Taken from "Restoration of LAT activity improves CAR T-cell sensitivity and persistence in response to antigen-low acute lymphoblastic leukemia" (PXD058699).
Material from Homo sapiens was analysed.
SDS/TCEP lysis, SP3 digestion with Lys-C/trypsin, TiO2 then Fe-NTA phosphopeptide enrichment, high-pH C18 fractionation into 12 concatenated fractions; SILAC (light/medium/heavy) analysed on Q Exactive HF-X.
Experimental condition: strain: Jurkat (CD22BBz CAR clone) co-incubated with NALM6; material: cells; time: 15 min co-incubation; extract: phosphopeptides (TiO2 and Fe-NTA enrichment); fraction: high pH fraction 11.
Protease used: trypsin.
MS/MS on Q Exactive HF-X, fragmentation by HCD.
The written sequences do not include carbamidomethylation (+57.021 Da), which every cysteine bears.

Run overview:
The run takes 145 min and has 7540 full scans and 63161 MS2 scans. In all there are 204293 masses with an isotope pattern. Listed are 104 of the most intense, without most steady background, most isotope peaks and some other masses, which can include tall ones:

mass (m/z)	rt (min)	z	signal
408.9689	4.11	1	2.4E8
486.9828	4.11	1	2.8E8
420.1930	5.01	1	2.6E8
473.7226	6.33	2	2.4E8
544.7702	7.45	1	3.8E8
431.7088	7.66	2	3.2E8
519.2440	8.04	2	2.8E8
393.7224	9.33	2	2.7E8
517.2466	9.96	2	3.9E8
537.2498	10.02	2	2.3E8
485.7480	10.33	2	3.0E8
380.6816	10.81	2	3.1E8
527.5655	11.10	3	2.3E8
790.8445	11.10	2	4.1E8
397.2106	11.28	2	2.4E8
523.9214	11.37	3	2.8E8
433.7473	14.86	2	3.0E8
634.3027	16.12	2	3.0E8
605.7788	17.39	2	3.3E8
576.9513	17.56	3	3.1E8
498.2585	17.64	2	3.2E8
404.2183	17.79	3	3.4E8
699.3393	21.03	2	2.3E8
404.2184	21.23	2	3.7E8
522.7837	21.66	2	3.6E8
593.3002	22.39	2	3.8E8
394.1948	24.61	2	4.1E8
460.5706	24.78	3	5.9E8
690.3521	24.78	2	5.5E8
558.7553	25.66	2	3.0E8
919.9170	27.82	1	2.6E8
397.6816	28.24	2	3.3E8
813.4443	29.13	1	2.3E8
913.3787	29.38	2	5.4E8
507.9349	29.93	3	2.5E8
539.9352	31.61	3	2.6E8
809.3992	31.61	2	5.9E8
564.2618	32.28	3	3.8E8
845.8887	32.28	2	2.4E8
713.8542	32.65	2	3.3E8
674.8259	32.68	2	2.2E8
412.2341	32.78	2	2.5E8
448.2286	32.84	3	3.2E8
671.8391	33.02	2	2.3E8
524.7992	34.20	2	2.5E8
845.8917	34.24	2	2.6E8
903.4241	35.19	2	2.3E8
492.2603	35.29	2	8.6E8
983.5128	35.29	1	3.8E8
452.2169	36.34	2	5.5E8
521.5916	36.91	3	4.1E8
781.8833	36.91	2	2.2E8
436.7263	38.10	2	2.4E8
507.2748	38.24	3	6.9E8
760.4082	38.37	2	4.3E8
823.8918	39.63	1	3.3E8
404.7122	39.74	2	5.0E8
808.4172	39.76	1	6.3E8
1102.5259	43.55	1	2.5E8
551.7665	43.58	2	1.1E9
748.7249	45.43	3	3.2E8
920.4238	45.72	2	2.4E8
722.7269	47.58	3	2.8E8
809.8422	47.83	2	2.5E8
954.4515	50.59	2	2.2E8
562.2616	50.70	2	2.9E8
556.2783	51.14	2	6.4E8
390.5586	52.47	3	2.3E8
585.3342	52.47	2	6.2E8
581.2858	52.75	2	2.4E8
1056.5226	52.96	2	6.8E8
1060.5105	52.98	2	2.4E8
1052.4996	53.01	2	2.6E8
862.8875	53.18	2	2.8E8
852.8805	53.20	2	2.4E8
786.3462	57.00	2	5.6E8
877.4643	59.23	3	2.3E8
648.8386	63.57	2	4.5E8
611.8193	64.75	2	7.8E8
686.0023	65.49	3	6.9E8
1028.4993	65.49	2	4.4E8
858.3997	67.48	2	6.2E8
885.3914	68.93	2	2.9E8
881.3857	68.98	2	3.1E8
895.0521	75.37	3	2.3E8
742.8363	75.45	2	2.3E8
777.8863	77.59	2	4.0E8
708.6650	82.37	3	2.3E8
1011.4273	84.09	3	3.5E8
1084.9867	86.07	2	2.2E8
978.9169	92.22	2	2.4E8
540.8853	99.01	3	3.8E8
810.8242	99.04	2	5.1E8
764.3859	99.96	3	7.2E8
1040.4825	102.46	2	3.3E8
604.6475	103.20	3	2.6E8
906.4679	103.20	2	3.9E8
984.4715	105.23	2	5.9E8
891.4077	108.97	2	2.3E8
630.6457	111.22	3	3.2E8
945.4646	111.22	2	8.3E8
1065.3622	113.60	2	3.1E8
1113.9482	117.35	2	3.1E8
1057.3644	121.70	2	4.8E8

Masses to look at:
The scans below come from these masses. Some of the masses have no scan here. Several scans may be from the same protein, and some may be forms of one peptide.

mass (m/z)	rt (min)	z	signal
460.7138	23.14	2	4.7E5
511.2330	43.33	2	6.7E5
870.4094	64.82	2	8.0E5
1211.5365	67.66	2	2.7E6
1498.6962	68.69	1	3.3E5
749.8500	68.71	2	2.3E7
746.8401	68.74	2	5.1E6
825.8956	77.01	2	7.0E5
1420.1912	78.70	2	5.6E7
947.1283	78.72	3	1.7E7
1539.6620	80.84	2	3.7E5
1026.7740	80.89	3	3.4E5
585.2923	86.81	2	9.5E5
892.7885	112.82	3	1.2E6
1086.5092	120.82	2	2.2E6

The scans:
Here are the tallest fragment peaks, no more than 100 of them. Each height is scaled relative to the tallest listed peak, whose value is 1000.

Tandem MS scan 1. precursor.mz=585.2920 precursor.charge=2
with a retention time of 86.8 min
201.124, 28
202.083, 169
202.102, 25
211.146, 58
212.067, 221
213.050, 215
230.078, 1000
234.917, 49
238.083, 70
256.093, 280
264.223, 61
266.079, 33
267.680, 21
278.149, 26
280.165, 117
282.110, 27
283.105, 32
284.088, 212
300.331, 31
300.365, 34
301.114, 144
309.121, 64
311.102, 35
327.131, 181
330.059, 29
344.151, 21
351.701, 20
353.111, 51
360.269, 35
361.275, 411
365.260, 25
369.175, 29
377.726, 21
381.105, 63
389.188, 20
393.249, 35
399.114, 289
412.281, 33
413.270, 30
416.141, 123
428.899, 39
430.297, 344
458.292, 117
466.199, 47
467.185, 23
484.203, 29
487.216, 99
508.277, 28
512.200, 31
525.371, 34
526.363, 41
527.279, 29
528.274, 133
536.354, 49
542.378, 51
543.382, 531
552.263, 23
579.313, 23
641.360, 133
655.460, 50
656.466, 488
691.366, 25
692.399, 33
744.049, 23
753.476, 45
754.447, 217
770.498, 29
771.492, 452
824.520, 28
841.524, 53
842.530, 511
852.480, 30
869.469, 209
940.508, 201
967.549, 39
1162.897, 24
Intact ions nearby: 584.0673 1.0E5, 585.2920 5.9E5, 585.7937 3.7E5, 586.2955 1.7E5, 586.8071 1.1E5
Best candidate: DNADLLS(ph)PLK(+4)
Probability correct: 99%
Source protein: Histone-lysine N-methyltransferase SETD5 (SETD5, Q9C0A6)
Annotation:
ion	m/z
a2+	202.083
PL internal	211.146
b2-H2O+	212.067
b2-NH3+	213.050
b2+	230.078
y2+	264.223
b3-H2O+	283.105
b3-NH3+	284.088
b3+	301.114
y3+	361.275
y6++	377.726
b4-NH3+	399.114
b4+	416.141
y4-H3PO4+	430.297
b5-NH3+	512.200
y4+	528.274
y5-H3PO4+	543.382
y5+	641.360
y6-H3PO4+	656.466
y6+	754.447
y7-H3PO4+	771.492
y8-H3PO4+	842.530
y7+	869.469
y8+	940.508

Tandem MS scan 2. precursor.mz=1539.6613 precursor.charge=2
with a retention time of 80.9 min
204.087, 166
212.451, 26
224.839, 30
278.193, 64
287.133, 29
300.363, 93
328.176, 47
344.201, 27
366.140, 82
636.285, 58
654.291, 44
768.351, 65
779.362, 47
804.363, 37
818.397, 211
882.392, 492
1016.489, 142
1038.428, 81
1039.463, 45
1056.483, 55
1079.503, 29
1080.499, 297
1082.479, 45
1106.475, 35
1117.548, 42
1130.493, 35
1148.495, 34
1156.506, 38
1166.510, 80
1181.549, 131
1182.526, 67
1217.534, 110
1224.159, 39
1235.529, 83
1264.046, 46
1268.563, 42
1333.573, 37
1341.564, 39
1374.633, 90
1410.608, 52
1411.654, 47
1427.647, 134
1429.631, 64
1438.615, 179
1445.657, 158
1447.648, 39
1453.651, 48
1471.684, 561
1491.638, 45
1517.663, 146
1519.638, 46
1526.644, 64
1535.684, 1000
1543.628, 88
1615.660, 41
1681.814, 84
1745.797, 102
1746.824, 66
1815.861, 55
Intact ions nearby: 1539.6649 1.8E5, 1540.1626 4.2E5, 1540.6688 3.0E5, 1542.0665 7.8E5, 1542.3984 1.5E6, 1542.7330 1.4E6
Best candidate: YSLADQTSGDQS(ph)PLPPCTPTPPCAEM(ox)R(+6)
Probability correct: 90%
Source protein: Tyrosine-protein phosphatase non-receptor type 11 (PTPN11, Q06124)
Annotation:
ion	m/z
y2+	328.176
PPCTPT internal	654.291
y13++	768.351
b7+	779.362
y7-CH4SO+	818.397
y7+	882.392
y9-CH4SO+	1016.489
b10+	1038.428
y9+	1080.499
y10-CH4SO+	1117.548
b11-H2O+	1148.495
b11+	1166.510
y10+	1181.549
b12-H3PO4+	1235.529
y11+	1341.564
y12-CH4SO+	1374.633
y12+	1438.615
b14-H3PO4+	1445.657
y13-CH4SO+	1471.684
y13-H2O+	1517.663
y13+	1535.684
b14+	1543.628
y15-CH4SO+	1681.814
y15+	1745.797

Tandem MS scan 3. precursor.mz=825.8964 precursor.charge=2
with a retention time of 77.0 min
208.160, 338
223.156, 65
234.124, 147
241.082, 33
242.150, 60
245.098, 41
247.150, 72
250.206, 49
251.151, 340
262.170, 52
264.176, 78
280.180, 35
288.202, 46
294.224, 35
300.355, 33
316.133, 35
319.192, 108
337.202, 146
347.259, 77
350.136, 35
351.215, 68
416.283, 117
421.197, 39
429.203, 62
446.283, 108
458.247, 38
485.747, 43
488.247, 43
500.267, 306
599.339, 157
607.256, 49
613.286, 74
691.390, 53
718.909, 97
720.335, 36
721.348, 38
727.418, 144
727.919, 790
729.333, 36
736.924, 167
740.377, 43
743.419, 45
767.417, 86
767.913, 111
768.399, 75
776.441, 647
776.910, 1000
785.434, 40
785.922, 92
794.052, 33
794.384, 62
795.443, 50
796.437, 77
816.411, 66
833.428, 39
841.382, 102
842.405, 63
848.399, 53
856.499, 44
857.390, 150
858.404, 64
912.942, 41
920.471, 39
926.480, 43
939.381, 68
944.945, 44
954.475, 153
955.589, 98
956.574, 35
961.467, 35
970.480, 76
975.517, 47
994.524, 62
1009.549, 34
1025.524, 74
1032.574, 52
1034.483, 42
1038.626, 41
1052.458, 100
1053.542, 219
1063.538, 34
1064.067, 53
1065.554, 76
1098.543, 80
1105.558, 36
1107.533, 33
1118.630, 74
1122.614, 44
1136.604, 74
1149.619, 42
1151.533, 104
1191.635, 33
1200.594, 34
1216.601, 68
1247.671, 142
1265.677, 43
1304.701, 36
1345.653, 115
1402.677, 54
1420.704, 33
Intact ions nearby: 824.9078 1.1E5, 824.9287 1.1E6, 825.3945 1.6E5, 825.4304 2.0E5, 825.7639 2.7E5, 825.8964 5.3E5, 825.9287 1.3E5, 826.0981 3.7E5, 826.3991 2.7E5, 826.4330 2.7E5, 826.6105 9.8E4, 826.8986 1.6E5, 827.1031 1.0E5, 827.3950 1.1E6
Best candidate: TR(+6)S(ph)LS(ph)VEIVYEGK(+4)
Probability correct: 95%
Source protein: E3 ubiquitin-protein ligase Topors (TOPORS, Q9NS56)
Annotation:
ion	m/z
y2+	208.160
b2-NH3+	247.150
b2+	264.176
y3-H2O+	319.192
y3+	337.202
YEG internal	350.136
b7-H3PO4++	421.197
b4-H3PO4+	446.283
y4+	500.267
y5+	599.339
b5-H3PO4+	613.286
prec-H3PO4++	776.910
b7-H3PO4+	841.382
b7+	939.381
b8-H3PO4+	954.475
y9-H3PO4+	1009.549
b8+	1052.458
b9-H3PO4+	1053.542
y9+	1107.533
b9+	1151.533
b10-H3PO4+	1216.601
b11-H3PO4+	1345.653
b12-H3PO4+	1402.677

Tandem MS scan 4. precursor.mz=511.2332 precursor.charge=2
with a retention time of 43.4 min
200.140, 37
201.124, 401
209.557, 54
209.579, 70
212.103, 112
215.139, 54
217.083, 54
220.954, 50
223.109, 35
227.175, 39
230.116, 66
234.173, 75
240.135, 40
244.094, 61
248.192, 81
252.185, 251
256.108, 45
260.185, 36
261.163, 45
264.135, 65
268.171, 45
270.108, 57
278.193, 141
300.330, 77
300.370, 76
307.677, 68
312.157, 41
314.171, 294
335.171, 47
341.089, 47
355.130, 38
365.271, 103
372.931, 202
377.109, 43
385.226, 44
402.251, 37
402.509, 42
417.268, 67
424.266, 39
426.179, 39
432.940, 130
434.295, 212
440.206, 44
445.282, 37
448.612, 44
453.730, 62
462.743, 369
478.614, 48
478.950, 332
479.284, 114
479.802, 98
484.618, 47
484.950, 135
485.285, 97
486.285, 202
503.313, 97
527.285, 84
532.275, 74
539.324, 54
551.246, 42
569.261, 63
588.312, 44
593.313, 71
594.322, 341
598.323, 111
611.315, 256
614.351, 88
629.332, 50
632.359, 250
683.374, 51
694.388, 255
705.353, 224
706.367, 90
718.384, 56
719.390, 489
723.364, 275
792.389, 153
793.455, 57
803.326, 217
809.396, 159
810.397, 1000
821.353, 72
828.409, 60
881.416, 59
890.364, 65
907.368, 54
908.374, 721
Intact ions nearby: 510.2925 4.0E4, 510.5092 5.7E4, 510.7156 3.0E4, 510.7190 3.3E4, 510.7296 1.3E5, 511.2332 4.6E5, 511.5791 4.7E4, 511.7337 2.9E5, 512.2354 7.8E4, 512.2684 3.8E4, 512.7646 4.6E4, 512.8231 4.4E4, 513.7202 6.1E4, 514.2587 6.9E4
Best candidate: LSECS(ph)LTK(+4)
Probability correct: 98%
Source protein: Pseudouridylate synthase 7 homolog (PUS7, Q96PZ0)
Annotation:
ion	m/z
b2+	201.124
y2-H2O+	234.173
y2+	252.185
b3-H2O+	312.157
y3+	365.271
y4-H3PO4+	434.295
y4+	532.275
y5-H3PO4+	594.322
y6-H3PO4+	723.364
y6-H2O+	803.326
y7-H3PO4+	810.397
y6+	821.353
y7-H2O+	890.364
y7+	908.374

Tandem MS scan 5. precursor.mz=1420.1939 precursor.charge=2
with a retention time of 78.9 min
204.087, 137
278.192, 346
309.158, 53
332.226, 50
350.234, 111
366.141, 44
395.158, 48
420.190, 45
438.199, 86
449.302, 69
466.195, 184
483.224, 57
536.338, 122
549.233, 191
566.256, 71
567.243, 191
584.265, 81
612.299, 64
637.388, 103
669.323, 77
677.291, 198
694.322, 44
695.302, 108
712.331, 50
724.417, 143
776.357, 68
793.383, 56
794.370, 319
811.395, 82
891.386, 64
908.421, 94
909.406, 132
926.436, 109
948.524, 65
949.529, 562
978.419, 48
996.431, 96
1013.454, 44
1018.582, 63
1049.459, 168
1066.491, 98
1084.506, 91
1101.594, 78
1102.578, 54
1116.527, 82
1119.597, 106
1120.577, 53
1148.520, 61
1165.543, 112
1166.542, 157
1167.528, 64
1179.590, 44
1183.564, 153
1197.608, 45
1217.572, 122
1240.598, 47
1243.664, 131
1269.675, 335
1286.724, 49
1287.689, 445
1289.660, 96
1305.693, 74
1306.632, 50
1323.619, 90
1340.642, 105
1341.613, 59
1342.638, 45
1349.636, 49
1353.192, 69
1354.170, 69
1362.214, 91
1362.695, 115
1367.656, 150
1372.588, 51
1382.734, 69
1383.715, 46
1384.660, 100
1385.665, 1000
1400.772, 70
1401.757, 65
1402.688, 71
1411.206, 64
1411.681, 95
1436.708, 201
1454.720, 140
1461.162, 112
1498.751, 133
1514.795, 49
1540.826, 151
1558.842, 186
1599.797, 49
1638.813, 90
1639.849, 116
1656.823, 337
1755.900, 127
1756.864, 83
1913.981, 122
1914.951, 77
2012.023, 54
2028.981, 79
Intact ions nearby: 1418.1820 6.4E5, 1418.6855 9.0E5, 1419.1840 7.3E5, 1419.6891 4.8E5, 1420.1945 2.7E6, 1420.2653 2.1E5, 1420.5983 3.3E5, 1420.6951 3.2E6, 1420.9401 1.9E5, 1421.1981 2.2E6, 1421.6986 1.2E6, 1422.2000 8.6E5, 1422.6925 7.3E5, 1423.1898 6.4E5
Best candidate: T(ph)ALPLHLMQQQIMAVAGLDSS(ph)KAQK
Probability correct: 50%
Not ruled out: T(ph)ALPLHLMQQQIMAVAGLDS(ph)SKAQK, 40%
Same sequence; the site is what is uncertain.
Source protein: Voltage-dependent L-type calcium channel subunit alpha-1D (CACNA1D, Q01668)
Annotation for the first candidate:
ion	m/z
b3+	366.141
b13++	793.383
y9-NH3+	996.431
y9+	1013.454
y10-H2O+	1066.491
y10+	1084.506
y11-H2O+	1165.543
y11-NH3+	1166.542
y11+	1183.564
b11-H3PO4+	1243.664
y13-H3PO4+	1287.689
b11-H2O+	1323.619
b11+	1341.613
y13-H2O+	1367.656
y13+	1385.665
y14-H3PO4+	1400.772
prec-H2O++	1411.206
prec-NH3++	1411.681
b12-H2O+	1436.708
b12+	1454.720
y14+	1498.751
b14-H3PO4+	1558.842
b14-H2O+	1638.813
b14+	1656.823
b15+	1755.900

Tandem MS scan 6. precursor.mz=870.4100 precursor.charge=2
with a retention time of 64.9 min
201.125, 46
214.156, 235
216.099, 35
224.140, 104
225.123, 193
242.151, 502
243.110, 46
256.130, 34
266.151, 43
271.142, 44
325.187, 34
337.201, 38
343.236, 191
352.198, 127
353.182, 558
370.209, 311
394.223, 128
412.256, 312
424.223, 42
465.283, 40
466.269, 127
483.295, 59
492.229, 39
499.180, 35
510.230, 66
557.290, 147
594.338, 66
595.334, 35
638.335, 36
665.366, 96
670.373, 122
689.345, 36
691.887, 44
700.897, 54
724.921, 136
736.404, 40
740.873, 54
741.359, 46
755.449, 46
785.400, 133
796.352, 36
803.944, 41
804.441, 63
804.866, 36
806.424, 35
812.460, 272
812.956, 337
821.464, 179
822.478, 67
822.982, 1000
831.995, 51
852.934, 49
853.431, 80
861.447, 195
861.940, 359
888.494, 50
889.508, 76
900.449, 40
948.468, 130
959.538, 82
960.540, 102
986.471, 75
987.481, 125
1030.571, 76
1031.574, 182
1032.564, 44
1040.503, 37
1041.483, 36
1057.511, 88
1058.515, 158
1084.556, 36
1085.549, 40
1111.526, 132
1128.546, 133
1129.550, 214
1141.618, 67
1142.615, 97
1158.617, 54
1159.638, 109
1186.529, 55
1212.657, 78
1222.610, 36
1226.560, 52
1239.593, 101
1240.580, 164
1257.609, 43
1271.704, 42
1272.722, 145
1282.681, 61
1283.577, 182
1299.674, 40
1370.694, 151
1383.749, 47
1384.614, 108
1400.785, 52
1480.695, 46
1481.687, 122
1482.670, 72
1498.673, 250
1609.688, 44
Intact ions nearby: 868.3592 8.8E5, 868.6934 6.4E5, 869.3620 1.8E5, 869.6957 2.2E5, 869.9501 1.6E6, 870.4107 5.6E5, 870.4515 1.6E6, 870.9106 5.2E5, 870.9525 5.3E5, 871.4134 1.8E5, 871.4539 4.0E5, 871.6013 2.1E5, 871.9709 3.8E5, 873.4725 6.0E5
Best candidate: IQNTGDYYDLYGGEK(+4)
Probability correct: 99%
Source protein: Tyrosine-protein phosphatase non-receptor type 11 (PTPN11, Q06124)
Annotation:
ion	m/z
a2+	214.156
b2-H2O+	224.140
b2-NH3+	225.123
b2+	242.151
y3+	337.201
y4+	394.223
GDYY internal	499.180
y5+	557.290
y6+	670.373
y7+	785.400
y14-H2O++	804.866
y8+	948.468
y9+	1111.526
y10+	1226.560
y11+	1283.577
y12+	1384.614
y13+	1498.673
y14-NH3+	1609.688

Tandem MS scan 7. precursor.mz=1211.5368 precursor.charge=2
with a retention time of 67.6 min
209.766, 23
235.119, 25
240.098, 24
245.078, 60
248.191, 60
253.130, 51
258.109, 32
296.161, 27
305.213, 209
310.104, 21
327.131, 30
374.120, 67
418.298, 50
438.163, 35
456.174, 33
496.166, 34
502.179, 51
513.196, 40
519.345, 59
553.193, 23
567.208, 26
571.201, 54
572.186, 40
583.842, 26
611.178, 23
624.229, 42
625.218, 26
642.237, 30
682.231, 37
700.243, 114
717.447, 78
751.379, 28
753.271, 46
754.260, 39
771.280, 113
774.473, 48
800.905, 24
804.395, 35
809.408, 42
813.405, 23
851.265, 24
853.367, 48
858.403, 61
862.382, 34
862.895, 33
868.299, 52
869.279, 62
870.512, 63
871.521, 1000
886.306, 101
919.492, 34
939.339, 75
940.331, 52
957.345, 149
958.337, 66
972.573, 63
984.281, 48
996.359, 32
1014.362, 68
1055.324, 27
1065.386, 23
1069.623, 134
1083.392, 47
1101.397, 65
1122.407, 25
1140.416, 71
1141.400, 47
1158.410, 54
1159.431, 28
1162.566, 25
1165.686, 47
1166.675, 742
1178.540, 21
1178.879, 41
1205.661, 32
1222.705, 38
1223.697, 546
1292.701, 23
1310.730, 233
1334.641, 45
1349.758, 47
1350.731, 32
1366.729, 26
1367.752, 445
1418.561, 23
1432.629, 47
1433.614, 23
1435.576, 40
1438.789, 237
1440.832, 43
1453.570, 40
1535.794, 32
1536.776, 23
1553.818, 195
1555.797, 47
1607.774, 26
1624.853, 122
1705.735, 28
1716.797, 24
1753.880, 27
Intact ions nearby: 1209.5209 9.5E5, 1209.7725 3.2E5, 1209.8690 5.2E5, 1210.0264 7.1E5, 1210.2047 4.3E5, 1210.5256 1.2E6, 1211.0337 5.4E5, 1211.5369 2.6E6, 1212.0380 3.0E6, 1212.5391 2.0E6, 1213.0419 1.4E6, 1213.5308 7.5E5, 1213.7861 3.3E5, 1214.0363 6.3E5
Best candidate: DEEQS(ph)EADAGSGPPTPGPTTLGPK(+4)
Probability correct: 99%
Source protein: Helicase SRCAP (SRCAP, Q6ZRS2)
Annotation:
ion	m/z
EQ-H2O internal	240.098
b2+	245.078
y2+	248.191
EQ internal	258.109
PPT internal	296.161
y3+	305.213
b3+	374.120
y4+	418.298
b4+	502.179
y5+	519.345
b5-H3PO4+	571.201
y12++	583.842
b6-H3PO4+	700.243
y7+	717.447
b7-H3PO4+	771.280
y8+	774.473
y9+	871.521
b8-H3PO4+	886.306
b9-H3PO4+	957.345
y10+	972.573
b8+	984.281
b10-H3PO4+	1014.362
b9+	1055.324
y11+	1069.623
b11-H3PO4+	1101.397
y12+	1166.675
y13+	1223.697
y14+	1310.730
y15-NH3+	1350.731
y15+	1367.752
y16+	1438.789
b15-H3PO4+	1453.570
y17-H2O+	1535.794
y17-NH3+	1536.776
y17+	1553.818
y18+	1624.853

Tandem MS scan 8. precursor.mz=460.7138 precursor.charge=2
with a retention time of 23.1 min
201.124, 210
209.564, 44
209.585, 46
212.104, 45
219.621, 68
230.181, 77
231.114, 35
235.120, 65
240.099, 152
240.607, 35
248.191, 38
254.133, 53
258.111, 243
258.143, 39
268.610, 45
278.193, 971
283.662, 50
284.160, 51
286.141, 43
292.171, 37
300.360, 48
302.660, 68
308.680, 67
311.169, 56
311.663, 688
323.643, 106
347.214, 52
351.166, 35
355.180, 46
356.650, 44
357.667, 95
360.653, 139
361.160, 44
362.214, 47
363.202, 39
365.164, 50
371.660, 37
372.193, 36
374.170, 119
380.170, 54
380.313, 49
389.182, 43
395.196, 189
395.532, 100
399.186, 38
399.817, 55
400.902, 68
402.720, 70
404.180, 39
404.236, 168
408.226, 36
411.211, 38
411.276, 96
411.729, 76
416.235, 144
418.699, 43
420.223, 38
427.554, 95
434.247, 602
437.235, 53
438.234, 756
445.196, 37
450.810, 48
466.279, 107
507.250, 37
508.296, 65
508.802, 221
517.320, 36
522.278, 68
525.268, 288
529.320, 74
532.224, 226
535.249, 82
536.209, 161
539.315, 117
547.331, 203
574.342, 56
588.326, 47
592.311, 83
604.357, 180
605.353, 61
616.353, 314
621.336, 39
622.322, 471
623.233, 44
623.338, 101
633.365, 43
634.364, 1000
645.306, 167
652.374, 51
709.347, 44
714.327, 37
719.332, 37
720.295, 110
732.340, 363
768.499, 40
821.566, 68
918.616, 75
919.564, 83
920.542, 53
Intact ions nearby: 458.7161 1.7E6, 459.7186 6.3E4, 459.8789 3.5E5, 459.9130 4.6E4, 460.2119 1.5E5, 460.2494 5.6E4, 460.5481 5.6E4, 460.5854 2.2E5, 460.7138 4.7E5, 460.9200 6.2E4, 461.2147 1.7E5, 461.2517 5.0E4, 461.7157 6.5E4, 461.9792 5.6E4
Best candidate: STSLSS(ph)PR(+6)
Probability correct: 99%
Source protein: E3 ubiquitin-protein ligase Topors (TOPORS, Q9NS56)
Annotation:
ion	m/z
b3-H2O+	258.111
y2+	278.193
y3-H3PO4+	347.214
y6-H2O++	357.667
prec-H3PO4++	411.729
y4-H3PO4+	434.247
y3+	445.196
y4+	532.224
y5-H3PO4+	547.331
y6-H3PO4+	634.364
y5+	645.306
y6-H2O+	714.327
y6+	732.340

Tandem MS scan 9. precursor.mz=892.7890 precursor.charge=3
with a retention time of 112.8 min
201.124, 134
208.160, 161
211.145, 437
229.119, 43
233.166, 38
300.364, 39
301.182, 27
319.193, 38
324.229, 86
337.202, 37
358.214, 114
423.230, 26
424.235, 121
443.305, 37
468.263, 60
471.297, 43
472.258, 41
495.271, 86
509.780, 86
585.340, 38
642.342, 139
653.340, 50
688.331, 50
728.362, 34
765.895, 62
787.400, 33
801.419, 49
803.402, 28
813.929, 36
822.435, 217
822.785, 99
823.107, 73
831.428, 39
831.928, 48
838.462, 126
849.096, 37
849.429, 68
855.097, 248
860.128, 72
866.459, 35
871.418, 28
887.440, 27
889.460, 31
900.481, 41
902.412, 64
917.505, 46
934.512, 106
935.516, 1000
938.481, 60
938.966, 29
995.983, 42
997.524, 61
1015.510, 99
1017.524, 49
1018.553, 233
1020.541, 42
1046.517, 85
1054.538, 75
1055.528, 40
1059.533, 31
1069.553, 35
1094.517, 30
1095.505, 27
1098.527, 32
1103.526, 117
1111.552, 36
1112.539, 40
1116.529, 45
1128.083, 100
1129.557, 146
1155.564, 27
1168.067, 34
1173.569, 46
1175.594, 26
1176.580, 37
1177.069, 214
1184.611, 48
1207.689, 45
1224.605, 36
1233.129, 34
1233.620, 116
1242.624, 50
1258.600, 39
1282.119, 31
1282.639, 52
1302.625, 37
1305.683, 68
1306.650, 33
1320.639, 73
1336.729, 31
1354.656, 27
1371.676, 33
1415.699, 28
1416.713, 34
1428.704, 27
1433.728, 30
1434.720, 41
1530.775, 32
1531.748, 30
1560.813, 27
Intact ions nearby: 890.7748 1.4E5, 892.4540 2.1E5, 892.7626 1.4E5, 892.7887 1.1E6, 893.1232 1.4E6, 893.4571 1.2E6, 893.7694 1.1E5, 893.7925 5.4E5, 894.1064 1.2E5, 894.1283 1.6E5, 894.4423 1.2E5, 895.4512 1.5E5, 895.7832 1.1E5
Best candidate: IPLFNTDVDNLEGK(+4)T(ph)PPVFASEGK(+4)
Probability correct: 99%
Source protein: Pseudouridylate synthase 7 homolog (PUS7, Q96PZ0)
Annotation:
ion	m/z
y2+	208.160
b2+	211.145
y3-H2O+	319.193
b3+	324.229
y3+	337.202
PLF internal	358.214
y4+	424.235
a4+	443.305
y9++	468.263
b4+	471.297
PLFN internal	472.258
y5+	495.271
y10-H3PO4++	509.780
b5+	585.340
y6+	642.342
y12++	653.340
PLFNTD internal	688.331
y14-NH3++	765.895
b7+	801.419
b15-H3PO4++	822.435
y15++	831.428
y15++ iso1	831.928
y8+	838.462
y23+++	855.097
prec-H3PO4+++	860.128
b15++	871.418
b8+	900.481
y9-H2O+	917.505
y9+	935.516
y17++	938.481
y18++	995.983
y19-H3PO4++	997.524
b9+	1015.510
y10-H3PO4+	1018.553
y19++	1046.517
y20-H3PO4++	1054.538
y20-H2O++	1094.517
y10-H2O+	1098.527
y20++	1103.526
b10-H2O+	1111.552
b10-NH3+	1112.539
y10+	1116.529
y21-H3PO4++	1128.083
b10+	1129.557
y21-H2O++	1168.067
y21++	1177.069
y22-H3PO4++	1184.611
y12-H3PO4+	1207.689
y23-H3PO4++	1233.129
y22++	1233.620
b11+	1242.624
y23++	1282.119
y12+	1305.683
y13-H3PO4+	1336.729
b12-NH3+	1354.656
b12+	1371.676
y13-H2O+	1416.713
b13+	1428.704
y13+	1434.720
y14-NH3+	1530.775
b14+	1560.813

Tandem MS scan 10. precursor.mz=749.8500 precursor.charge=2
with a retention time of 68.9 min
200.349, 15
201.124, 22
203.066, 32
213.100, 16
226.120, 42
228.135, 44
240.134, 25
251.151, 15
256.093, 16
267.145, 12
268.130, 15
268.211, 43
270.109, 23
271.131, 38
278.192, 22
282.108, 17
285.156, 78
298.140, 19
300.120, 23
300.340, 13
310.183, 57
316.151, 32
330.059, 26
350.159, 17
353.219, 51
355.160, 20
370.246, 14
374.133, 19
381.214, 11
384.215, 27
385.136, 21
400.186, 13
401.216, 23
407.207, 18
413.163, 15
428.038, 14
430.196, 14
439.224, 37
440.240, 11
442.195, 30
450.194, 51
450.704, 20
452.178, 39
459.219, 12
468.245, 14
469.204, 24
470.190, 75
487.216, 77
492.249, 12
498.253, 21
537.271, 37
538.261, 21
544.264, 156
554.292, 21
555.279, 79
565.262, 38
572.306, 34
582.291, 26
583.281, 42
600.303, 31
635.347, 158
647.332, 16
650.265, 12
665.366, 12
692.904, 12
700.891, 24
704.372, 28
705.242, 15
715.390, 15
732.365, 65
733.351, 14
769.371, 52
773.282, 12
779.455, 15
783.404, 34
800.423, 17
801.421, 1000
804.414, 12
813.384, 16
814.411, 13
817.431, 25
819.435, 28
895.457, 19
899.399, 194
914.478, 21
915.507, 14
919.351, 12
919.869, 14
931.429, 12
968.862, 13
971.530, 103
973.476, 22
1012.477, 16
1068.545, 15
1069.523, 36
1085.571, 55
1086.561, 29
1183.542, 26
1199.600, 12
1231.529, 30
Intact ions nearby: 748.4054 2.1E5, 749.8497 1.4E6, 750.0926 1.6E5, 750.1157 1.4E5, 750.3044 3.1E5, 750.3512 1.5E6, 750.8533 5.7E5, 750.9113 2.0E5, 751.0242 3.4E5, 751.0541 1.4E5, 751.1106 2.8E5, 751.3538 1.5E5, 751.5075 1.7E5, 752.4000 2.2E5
Best candidate: SDLNGLPS(ph)PVEER(+6)
Probability correct: 99%
Source protein: Histone-lysine N-methyltransferase SETD5 (SETD5, Q9C0A6)
Annotation:
ion	m/z
b2+	203.066
LN internal	228.135
LNG internal	285.156
b3-H2O+	298.140
y2+	310.183
b3+	316.151
DLNG internal	400.186
y7-H3PO4++	401.216
b4-NH3+	413.163
b4+	430.196
y3+	439.224
a5+	459.219
b5-H2O+	469.204
b5-NH3+	470.190
b5+	487.216
a6+	572.306
b6-H2O+	582.291
b6-NH3+	583.281
b6+	600.303
y5+	635.347
y6-H3PO4+	704.372
y7-H3PO4+	801.421
y7+	899.399
y9-H3PO4+	971.530
y8+	1012.477
y10-H3PO4+	1085.571
y10+	1183.542

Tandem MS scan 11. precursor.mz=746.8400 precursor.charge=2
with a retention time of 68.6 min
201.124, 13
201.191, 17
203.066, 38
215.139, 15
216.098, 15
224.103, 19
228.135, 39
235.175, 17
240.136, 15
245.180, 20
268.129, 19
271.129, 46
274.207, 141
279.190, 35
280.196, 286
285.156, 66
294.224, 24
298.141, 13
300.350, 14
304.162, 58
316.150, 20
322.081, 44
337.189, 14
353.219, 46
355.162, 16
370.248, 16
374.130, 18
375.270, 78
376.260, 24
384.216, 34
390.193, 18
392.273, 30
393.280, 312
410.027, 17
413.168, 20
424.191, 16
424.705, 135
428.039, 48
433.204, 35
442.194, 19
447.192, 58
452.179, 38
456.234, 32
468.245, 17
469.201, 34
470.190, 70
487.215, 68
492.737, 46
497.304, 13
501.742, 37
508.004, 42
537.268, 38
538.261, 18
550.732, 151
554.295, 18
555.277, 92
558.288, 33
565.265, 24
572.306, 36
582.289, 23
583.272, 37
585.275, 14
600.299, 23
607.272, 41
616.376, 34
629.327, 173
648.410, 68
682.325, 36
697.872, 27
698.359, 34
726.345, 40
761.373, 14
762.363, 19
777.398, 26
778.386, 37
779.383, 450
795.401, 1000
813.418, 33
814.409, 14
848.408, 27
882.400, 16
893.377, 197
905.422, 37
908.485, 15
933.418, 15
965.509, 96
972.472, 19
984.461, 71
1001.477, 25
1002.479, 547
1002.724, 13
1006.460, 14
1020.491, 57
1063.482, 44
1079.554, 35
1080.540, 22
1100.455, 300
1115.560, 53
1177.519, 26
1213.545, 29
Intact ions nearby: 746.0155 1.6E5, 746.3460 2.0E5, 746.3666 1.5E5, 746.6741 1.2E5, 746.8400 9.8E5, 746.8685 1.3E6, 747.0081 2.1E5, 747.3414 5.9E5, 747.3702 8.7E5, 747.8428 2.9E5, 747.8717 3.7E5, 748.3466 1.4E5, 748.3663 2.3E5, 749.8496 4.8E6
Relative to scan 10, the neutral mass is about 6.02 Da lighter. Shared peaks include scan 10's b2+, b3+, b5+ and b6+. Shifted by that mass: scan 10's y2+ to 304.162, y3+ to 433.204, y5+ to 629.327, y7+ to 893.377, y8+ to 1006.460.
Best candidate: SDLNGLPS(ph)PVEER
Probability correct: 99%
Source protein: Histone-lysine N-methyltransferase SETD5 (SETD5, Q9C0A6)
Annotation:
ion	m/z
b2+	203.066
LNG internal	285.156
b3-H2O+	298.141
y2+	304.162
b3+	316.150
b4-NH3+	413.168
y3+	433.204
y7++	447.192
b5-H2O+	469.201
b5-NH3+	470.190
b5+	487.215
a6+	572.306
b6-H2O+	582.289
b6-NH3+	583.272
b6+	600.299
y5+	629.327
y7-H3PO4+	795.401
y7+	893.377
y8-H3PO4+	908.485
y9-H3PO4+	965.509
y8+	1006.460
y9+	1063.482
y10-H3PO4+	1079.554
y10+	1177.519

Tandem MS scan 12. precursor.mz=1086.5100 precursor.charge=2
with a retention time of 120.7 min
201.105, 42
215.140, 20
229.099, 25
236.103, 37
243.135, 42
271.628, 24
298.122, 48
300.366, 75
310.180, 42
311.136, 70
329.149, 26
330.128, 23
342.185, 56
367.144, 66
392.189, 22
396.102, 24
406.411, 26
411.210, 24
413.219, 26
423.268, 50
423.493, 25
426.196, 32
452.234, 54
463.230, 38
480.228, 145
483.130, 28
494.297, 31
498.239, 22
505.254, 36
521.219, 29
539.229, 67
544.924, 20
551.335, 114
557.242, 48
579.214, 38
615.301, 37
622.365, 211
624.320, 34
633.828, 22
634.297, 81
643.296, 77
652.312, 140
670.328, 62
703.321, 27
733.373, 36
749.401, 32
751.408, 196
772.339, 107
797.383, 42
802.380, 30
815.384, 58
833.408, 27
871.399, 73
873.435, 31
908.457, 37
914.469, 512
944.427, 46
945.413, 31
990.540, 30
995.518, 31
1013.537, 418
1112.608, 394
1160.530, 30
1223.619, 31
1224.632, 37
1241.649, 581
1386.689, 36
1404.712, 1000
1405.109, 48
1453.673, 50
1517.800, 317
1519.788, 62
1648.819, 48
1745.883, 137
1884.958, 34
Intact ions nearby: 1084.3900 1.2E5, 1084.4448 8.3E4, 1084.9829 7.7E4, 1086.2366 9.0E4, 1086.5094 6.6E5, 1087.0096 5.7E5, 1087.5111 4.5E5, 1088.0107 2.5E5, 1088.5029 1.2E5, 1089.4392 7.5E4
Best candidate: ATSS(ph)PMLYEVVYEAGALER(+6)
Probability correct: 70%
Not ruled out: ATS(ph)SPMLYEVVYEAGALER(+6), 20%; AT(ph)SSPMLYEVVYEAGALER(+6), 10%
Same sequence; the site is what is uncertain.
Source protein: Cyclic AMP-responsive element-binding protein 3-like protein 4 (CREB3L4, Q8TEY5)
Annotation for the first candidate:
ion	m/z
PM-CO internal	201.105
LE-CO internal	215.140
PM internal	229.099
LE internal	243.135
y2+	310.180
b4-H3PO4+	329.149
PML internal	342.185
S(ph)PM internal	396.102
y3+	423.268
b5-H3PO4+	426.196
SS(ph)PM internal	483.130
y4+	494.297
y5+	551.335
b6-H3PO4+	557.242
y6+	622.365
b7-H3PO4+	670.328
y7+	751.408
y15++	873.435
y8+	914.469
y9-H2O+	995.518
y9+	1013.537
y10+	1112.608
y11-H2O+	1223.619
y11-NH3+	1224.632
y11+	1241.649
y12-H2O+	1386.689
y12+	1404.712
y13+	1517.800
y14+	1648.819
y15+	1745.883

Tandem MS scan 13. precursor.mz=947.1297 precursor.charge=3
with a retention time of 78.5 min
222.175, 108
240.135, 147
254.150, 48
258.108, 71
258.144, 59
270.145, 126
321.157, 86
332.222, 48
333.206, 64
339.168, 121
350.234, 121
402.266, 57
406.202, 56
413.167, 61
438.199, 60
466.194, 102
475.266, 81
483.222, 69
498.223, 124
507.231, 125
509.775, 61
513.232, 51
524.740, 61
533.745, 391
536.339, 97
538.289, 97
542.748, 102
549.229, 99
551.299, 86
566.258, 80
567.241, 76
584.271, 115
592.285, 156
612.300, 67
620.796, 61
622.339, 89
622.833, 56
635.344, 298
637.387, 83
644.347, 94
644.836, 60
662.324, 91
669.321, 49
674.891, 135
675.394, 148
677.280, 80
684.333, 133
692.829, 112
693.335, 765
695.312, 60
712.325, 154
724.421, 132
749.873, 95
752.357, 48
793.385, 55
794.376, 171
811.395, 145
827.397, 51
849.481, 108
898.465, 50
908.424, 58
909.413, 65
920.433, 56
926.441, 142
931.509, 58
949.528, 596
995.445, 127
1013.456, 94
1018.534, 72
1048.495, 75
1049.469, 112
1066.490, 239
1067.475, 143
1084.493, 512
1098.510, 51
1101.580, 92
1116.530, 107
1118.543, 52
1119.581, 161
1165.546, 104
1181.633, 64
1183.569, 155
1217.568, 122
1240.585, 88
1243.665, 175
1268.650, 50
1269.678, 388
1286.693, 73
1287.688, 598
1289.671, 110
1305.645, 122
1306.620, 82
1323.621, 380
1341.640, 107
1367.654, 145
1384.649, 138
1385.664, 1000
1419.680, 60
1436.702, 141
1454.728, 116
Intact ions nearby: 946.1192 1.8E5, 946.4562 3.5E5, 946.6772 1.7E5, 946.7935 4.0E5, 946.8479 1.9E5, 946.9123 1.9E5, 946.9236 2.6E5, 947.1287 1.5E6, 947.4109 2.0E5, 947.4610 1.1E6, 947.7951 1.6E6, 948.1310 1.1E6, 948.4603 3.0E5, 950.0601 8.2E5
Best candidate: T(ph)ALPLHLMQQQIMAVAGLDSS(ph)KAQK
Probability correct: 50%
Not ruled out: T(ph)ALPLHLMQQQIMAVAGLDS(ph)SKAQK, 40%
Same sequence; the site is what is uncertain.
Source protein: Voltage-dependent L-type calcium channel subunit alpha-1D (CACNA1D, Q01668)
Annotation for the first candidate:
ion	m/z
y2-NH3+	258.144
y5++	321.157
y9-H2O++	498.223
y9++	507.231
y10-H2O++	533.745
y10++	542.748
y11++	592.285
b11-H3PO4++	622.339
y13-H3PO4++	644.347
b11-H2O++	662.324
y13-H2O++	684.333
y13++	693.335
y14++	749.873
b13++	793.385
y9-H2O+	995.445
y9+	1013.456
y10-H2O+	1066.490
y10-NH3+	1067.475
y10+	1084.493
y11-H2O+	1165.546
y11+	1183.569
b11-H3PO4+	1243.665
y13-H3PO4+	1287.688
b11-H2O+	1323.621
b11+	1341.640
y13-H2O+	1367.654
y13+	1385.664
b12-H2O+	1436.702
b12+	1454.728

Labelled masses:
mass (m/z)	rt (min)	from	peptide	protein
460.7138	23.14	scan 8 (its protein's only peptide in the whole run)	STSLSS(ph)PR(+6)	TOPORS (rests on one peptide)
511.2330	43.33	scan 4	LSECS(ph)LTK(+4)	PUS7
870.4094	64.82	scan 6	IQNTGDYYDLYGGEK(+4)	PTPN11
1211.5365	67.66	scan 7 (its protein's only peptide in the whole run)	DEEQS(ph)EADAGSGPPTPGPTTLGPK(+4)	SRCAP (rests on one peptide)
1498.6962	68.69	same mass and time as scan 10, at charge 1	SDLNGLPS(ph)PVEER(+6)	SETD5
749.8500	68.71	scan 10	SDLNGLPS(ph)PVEER(+6)	SETD5
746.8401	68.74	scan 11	SDLNGLPS(ph)PVEER	SETD5
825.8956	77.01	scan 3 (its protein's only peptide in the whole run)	TR(+6)S(ph)LS(ph)VEIVYEGK(+4)	TOPORS (rests on one peptide)
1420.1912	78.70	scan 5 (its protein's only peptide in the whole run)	T(ph)ALPLHLMQQQIMAVAGLDSS(ph)KAQK (site uncertain)	CACNA1D (rests on one peptide)
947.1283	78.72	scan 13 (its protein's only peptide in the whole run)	T(ph)ALPLHLMQQQIMAVAGLDSS(ph)KAQK (site uncertain)	CACNA1D (rests on one peptide)
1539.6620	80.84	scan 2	YSLADQTSGDQS(ph)PLPPCTPTPPCAEM(ox)R(+6)	PTPN11
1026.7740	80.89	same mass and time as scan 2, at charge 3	YSLADQTSGDQS(ph)PLPPCTPTPPCAEM(ox)R(+6)	PTPN11
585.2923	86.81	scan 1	DNADLLS(ph)PLK(+4)	SETD5
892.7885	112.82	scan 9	IPLFNTDVDNLEGK(+4)T(ph)PPVFASEGK(+4)	PUS7
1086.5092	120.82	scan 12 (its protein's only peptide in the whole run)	ATSS(ph)PMLYEVVYEAGALER(+6) (site uncertain)	CREB3L4 (rests on one peptide)

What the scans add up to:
- Scans 1, 10 and 11: 2 peptides of Histone-lysine N-methyltransferase SETD5 (SETD5, Q9C0A6). These scans cover residues 65-77 and 823-832 of its 1442 residues.
- Scans 2 and 6: 2 peptides of Tyrosine-protein phosphatase non-receptor type 11 (PTPN11, Q06124). These scans cover residues 56-70 and 547-573 of its 593 residues.
- Scans 3 and 8: 2 peptides of E3 ubiquitin-protein ligase Topors (TOPORS, Q9NS56). These scans cover residues 565-572 and 862-874 of its 1045 residues.
- Scans 4 and 9: 2 peptides of Pseudouridylate synthase 7 homolog (PUS7, Q96PZ0). These scans cover residues 35-42 and 596-619 of its 661 residues.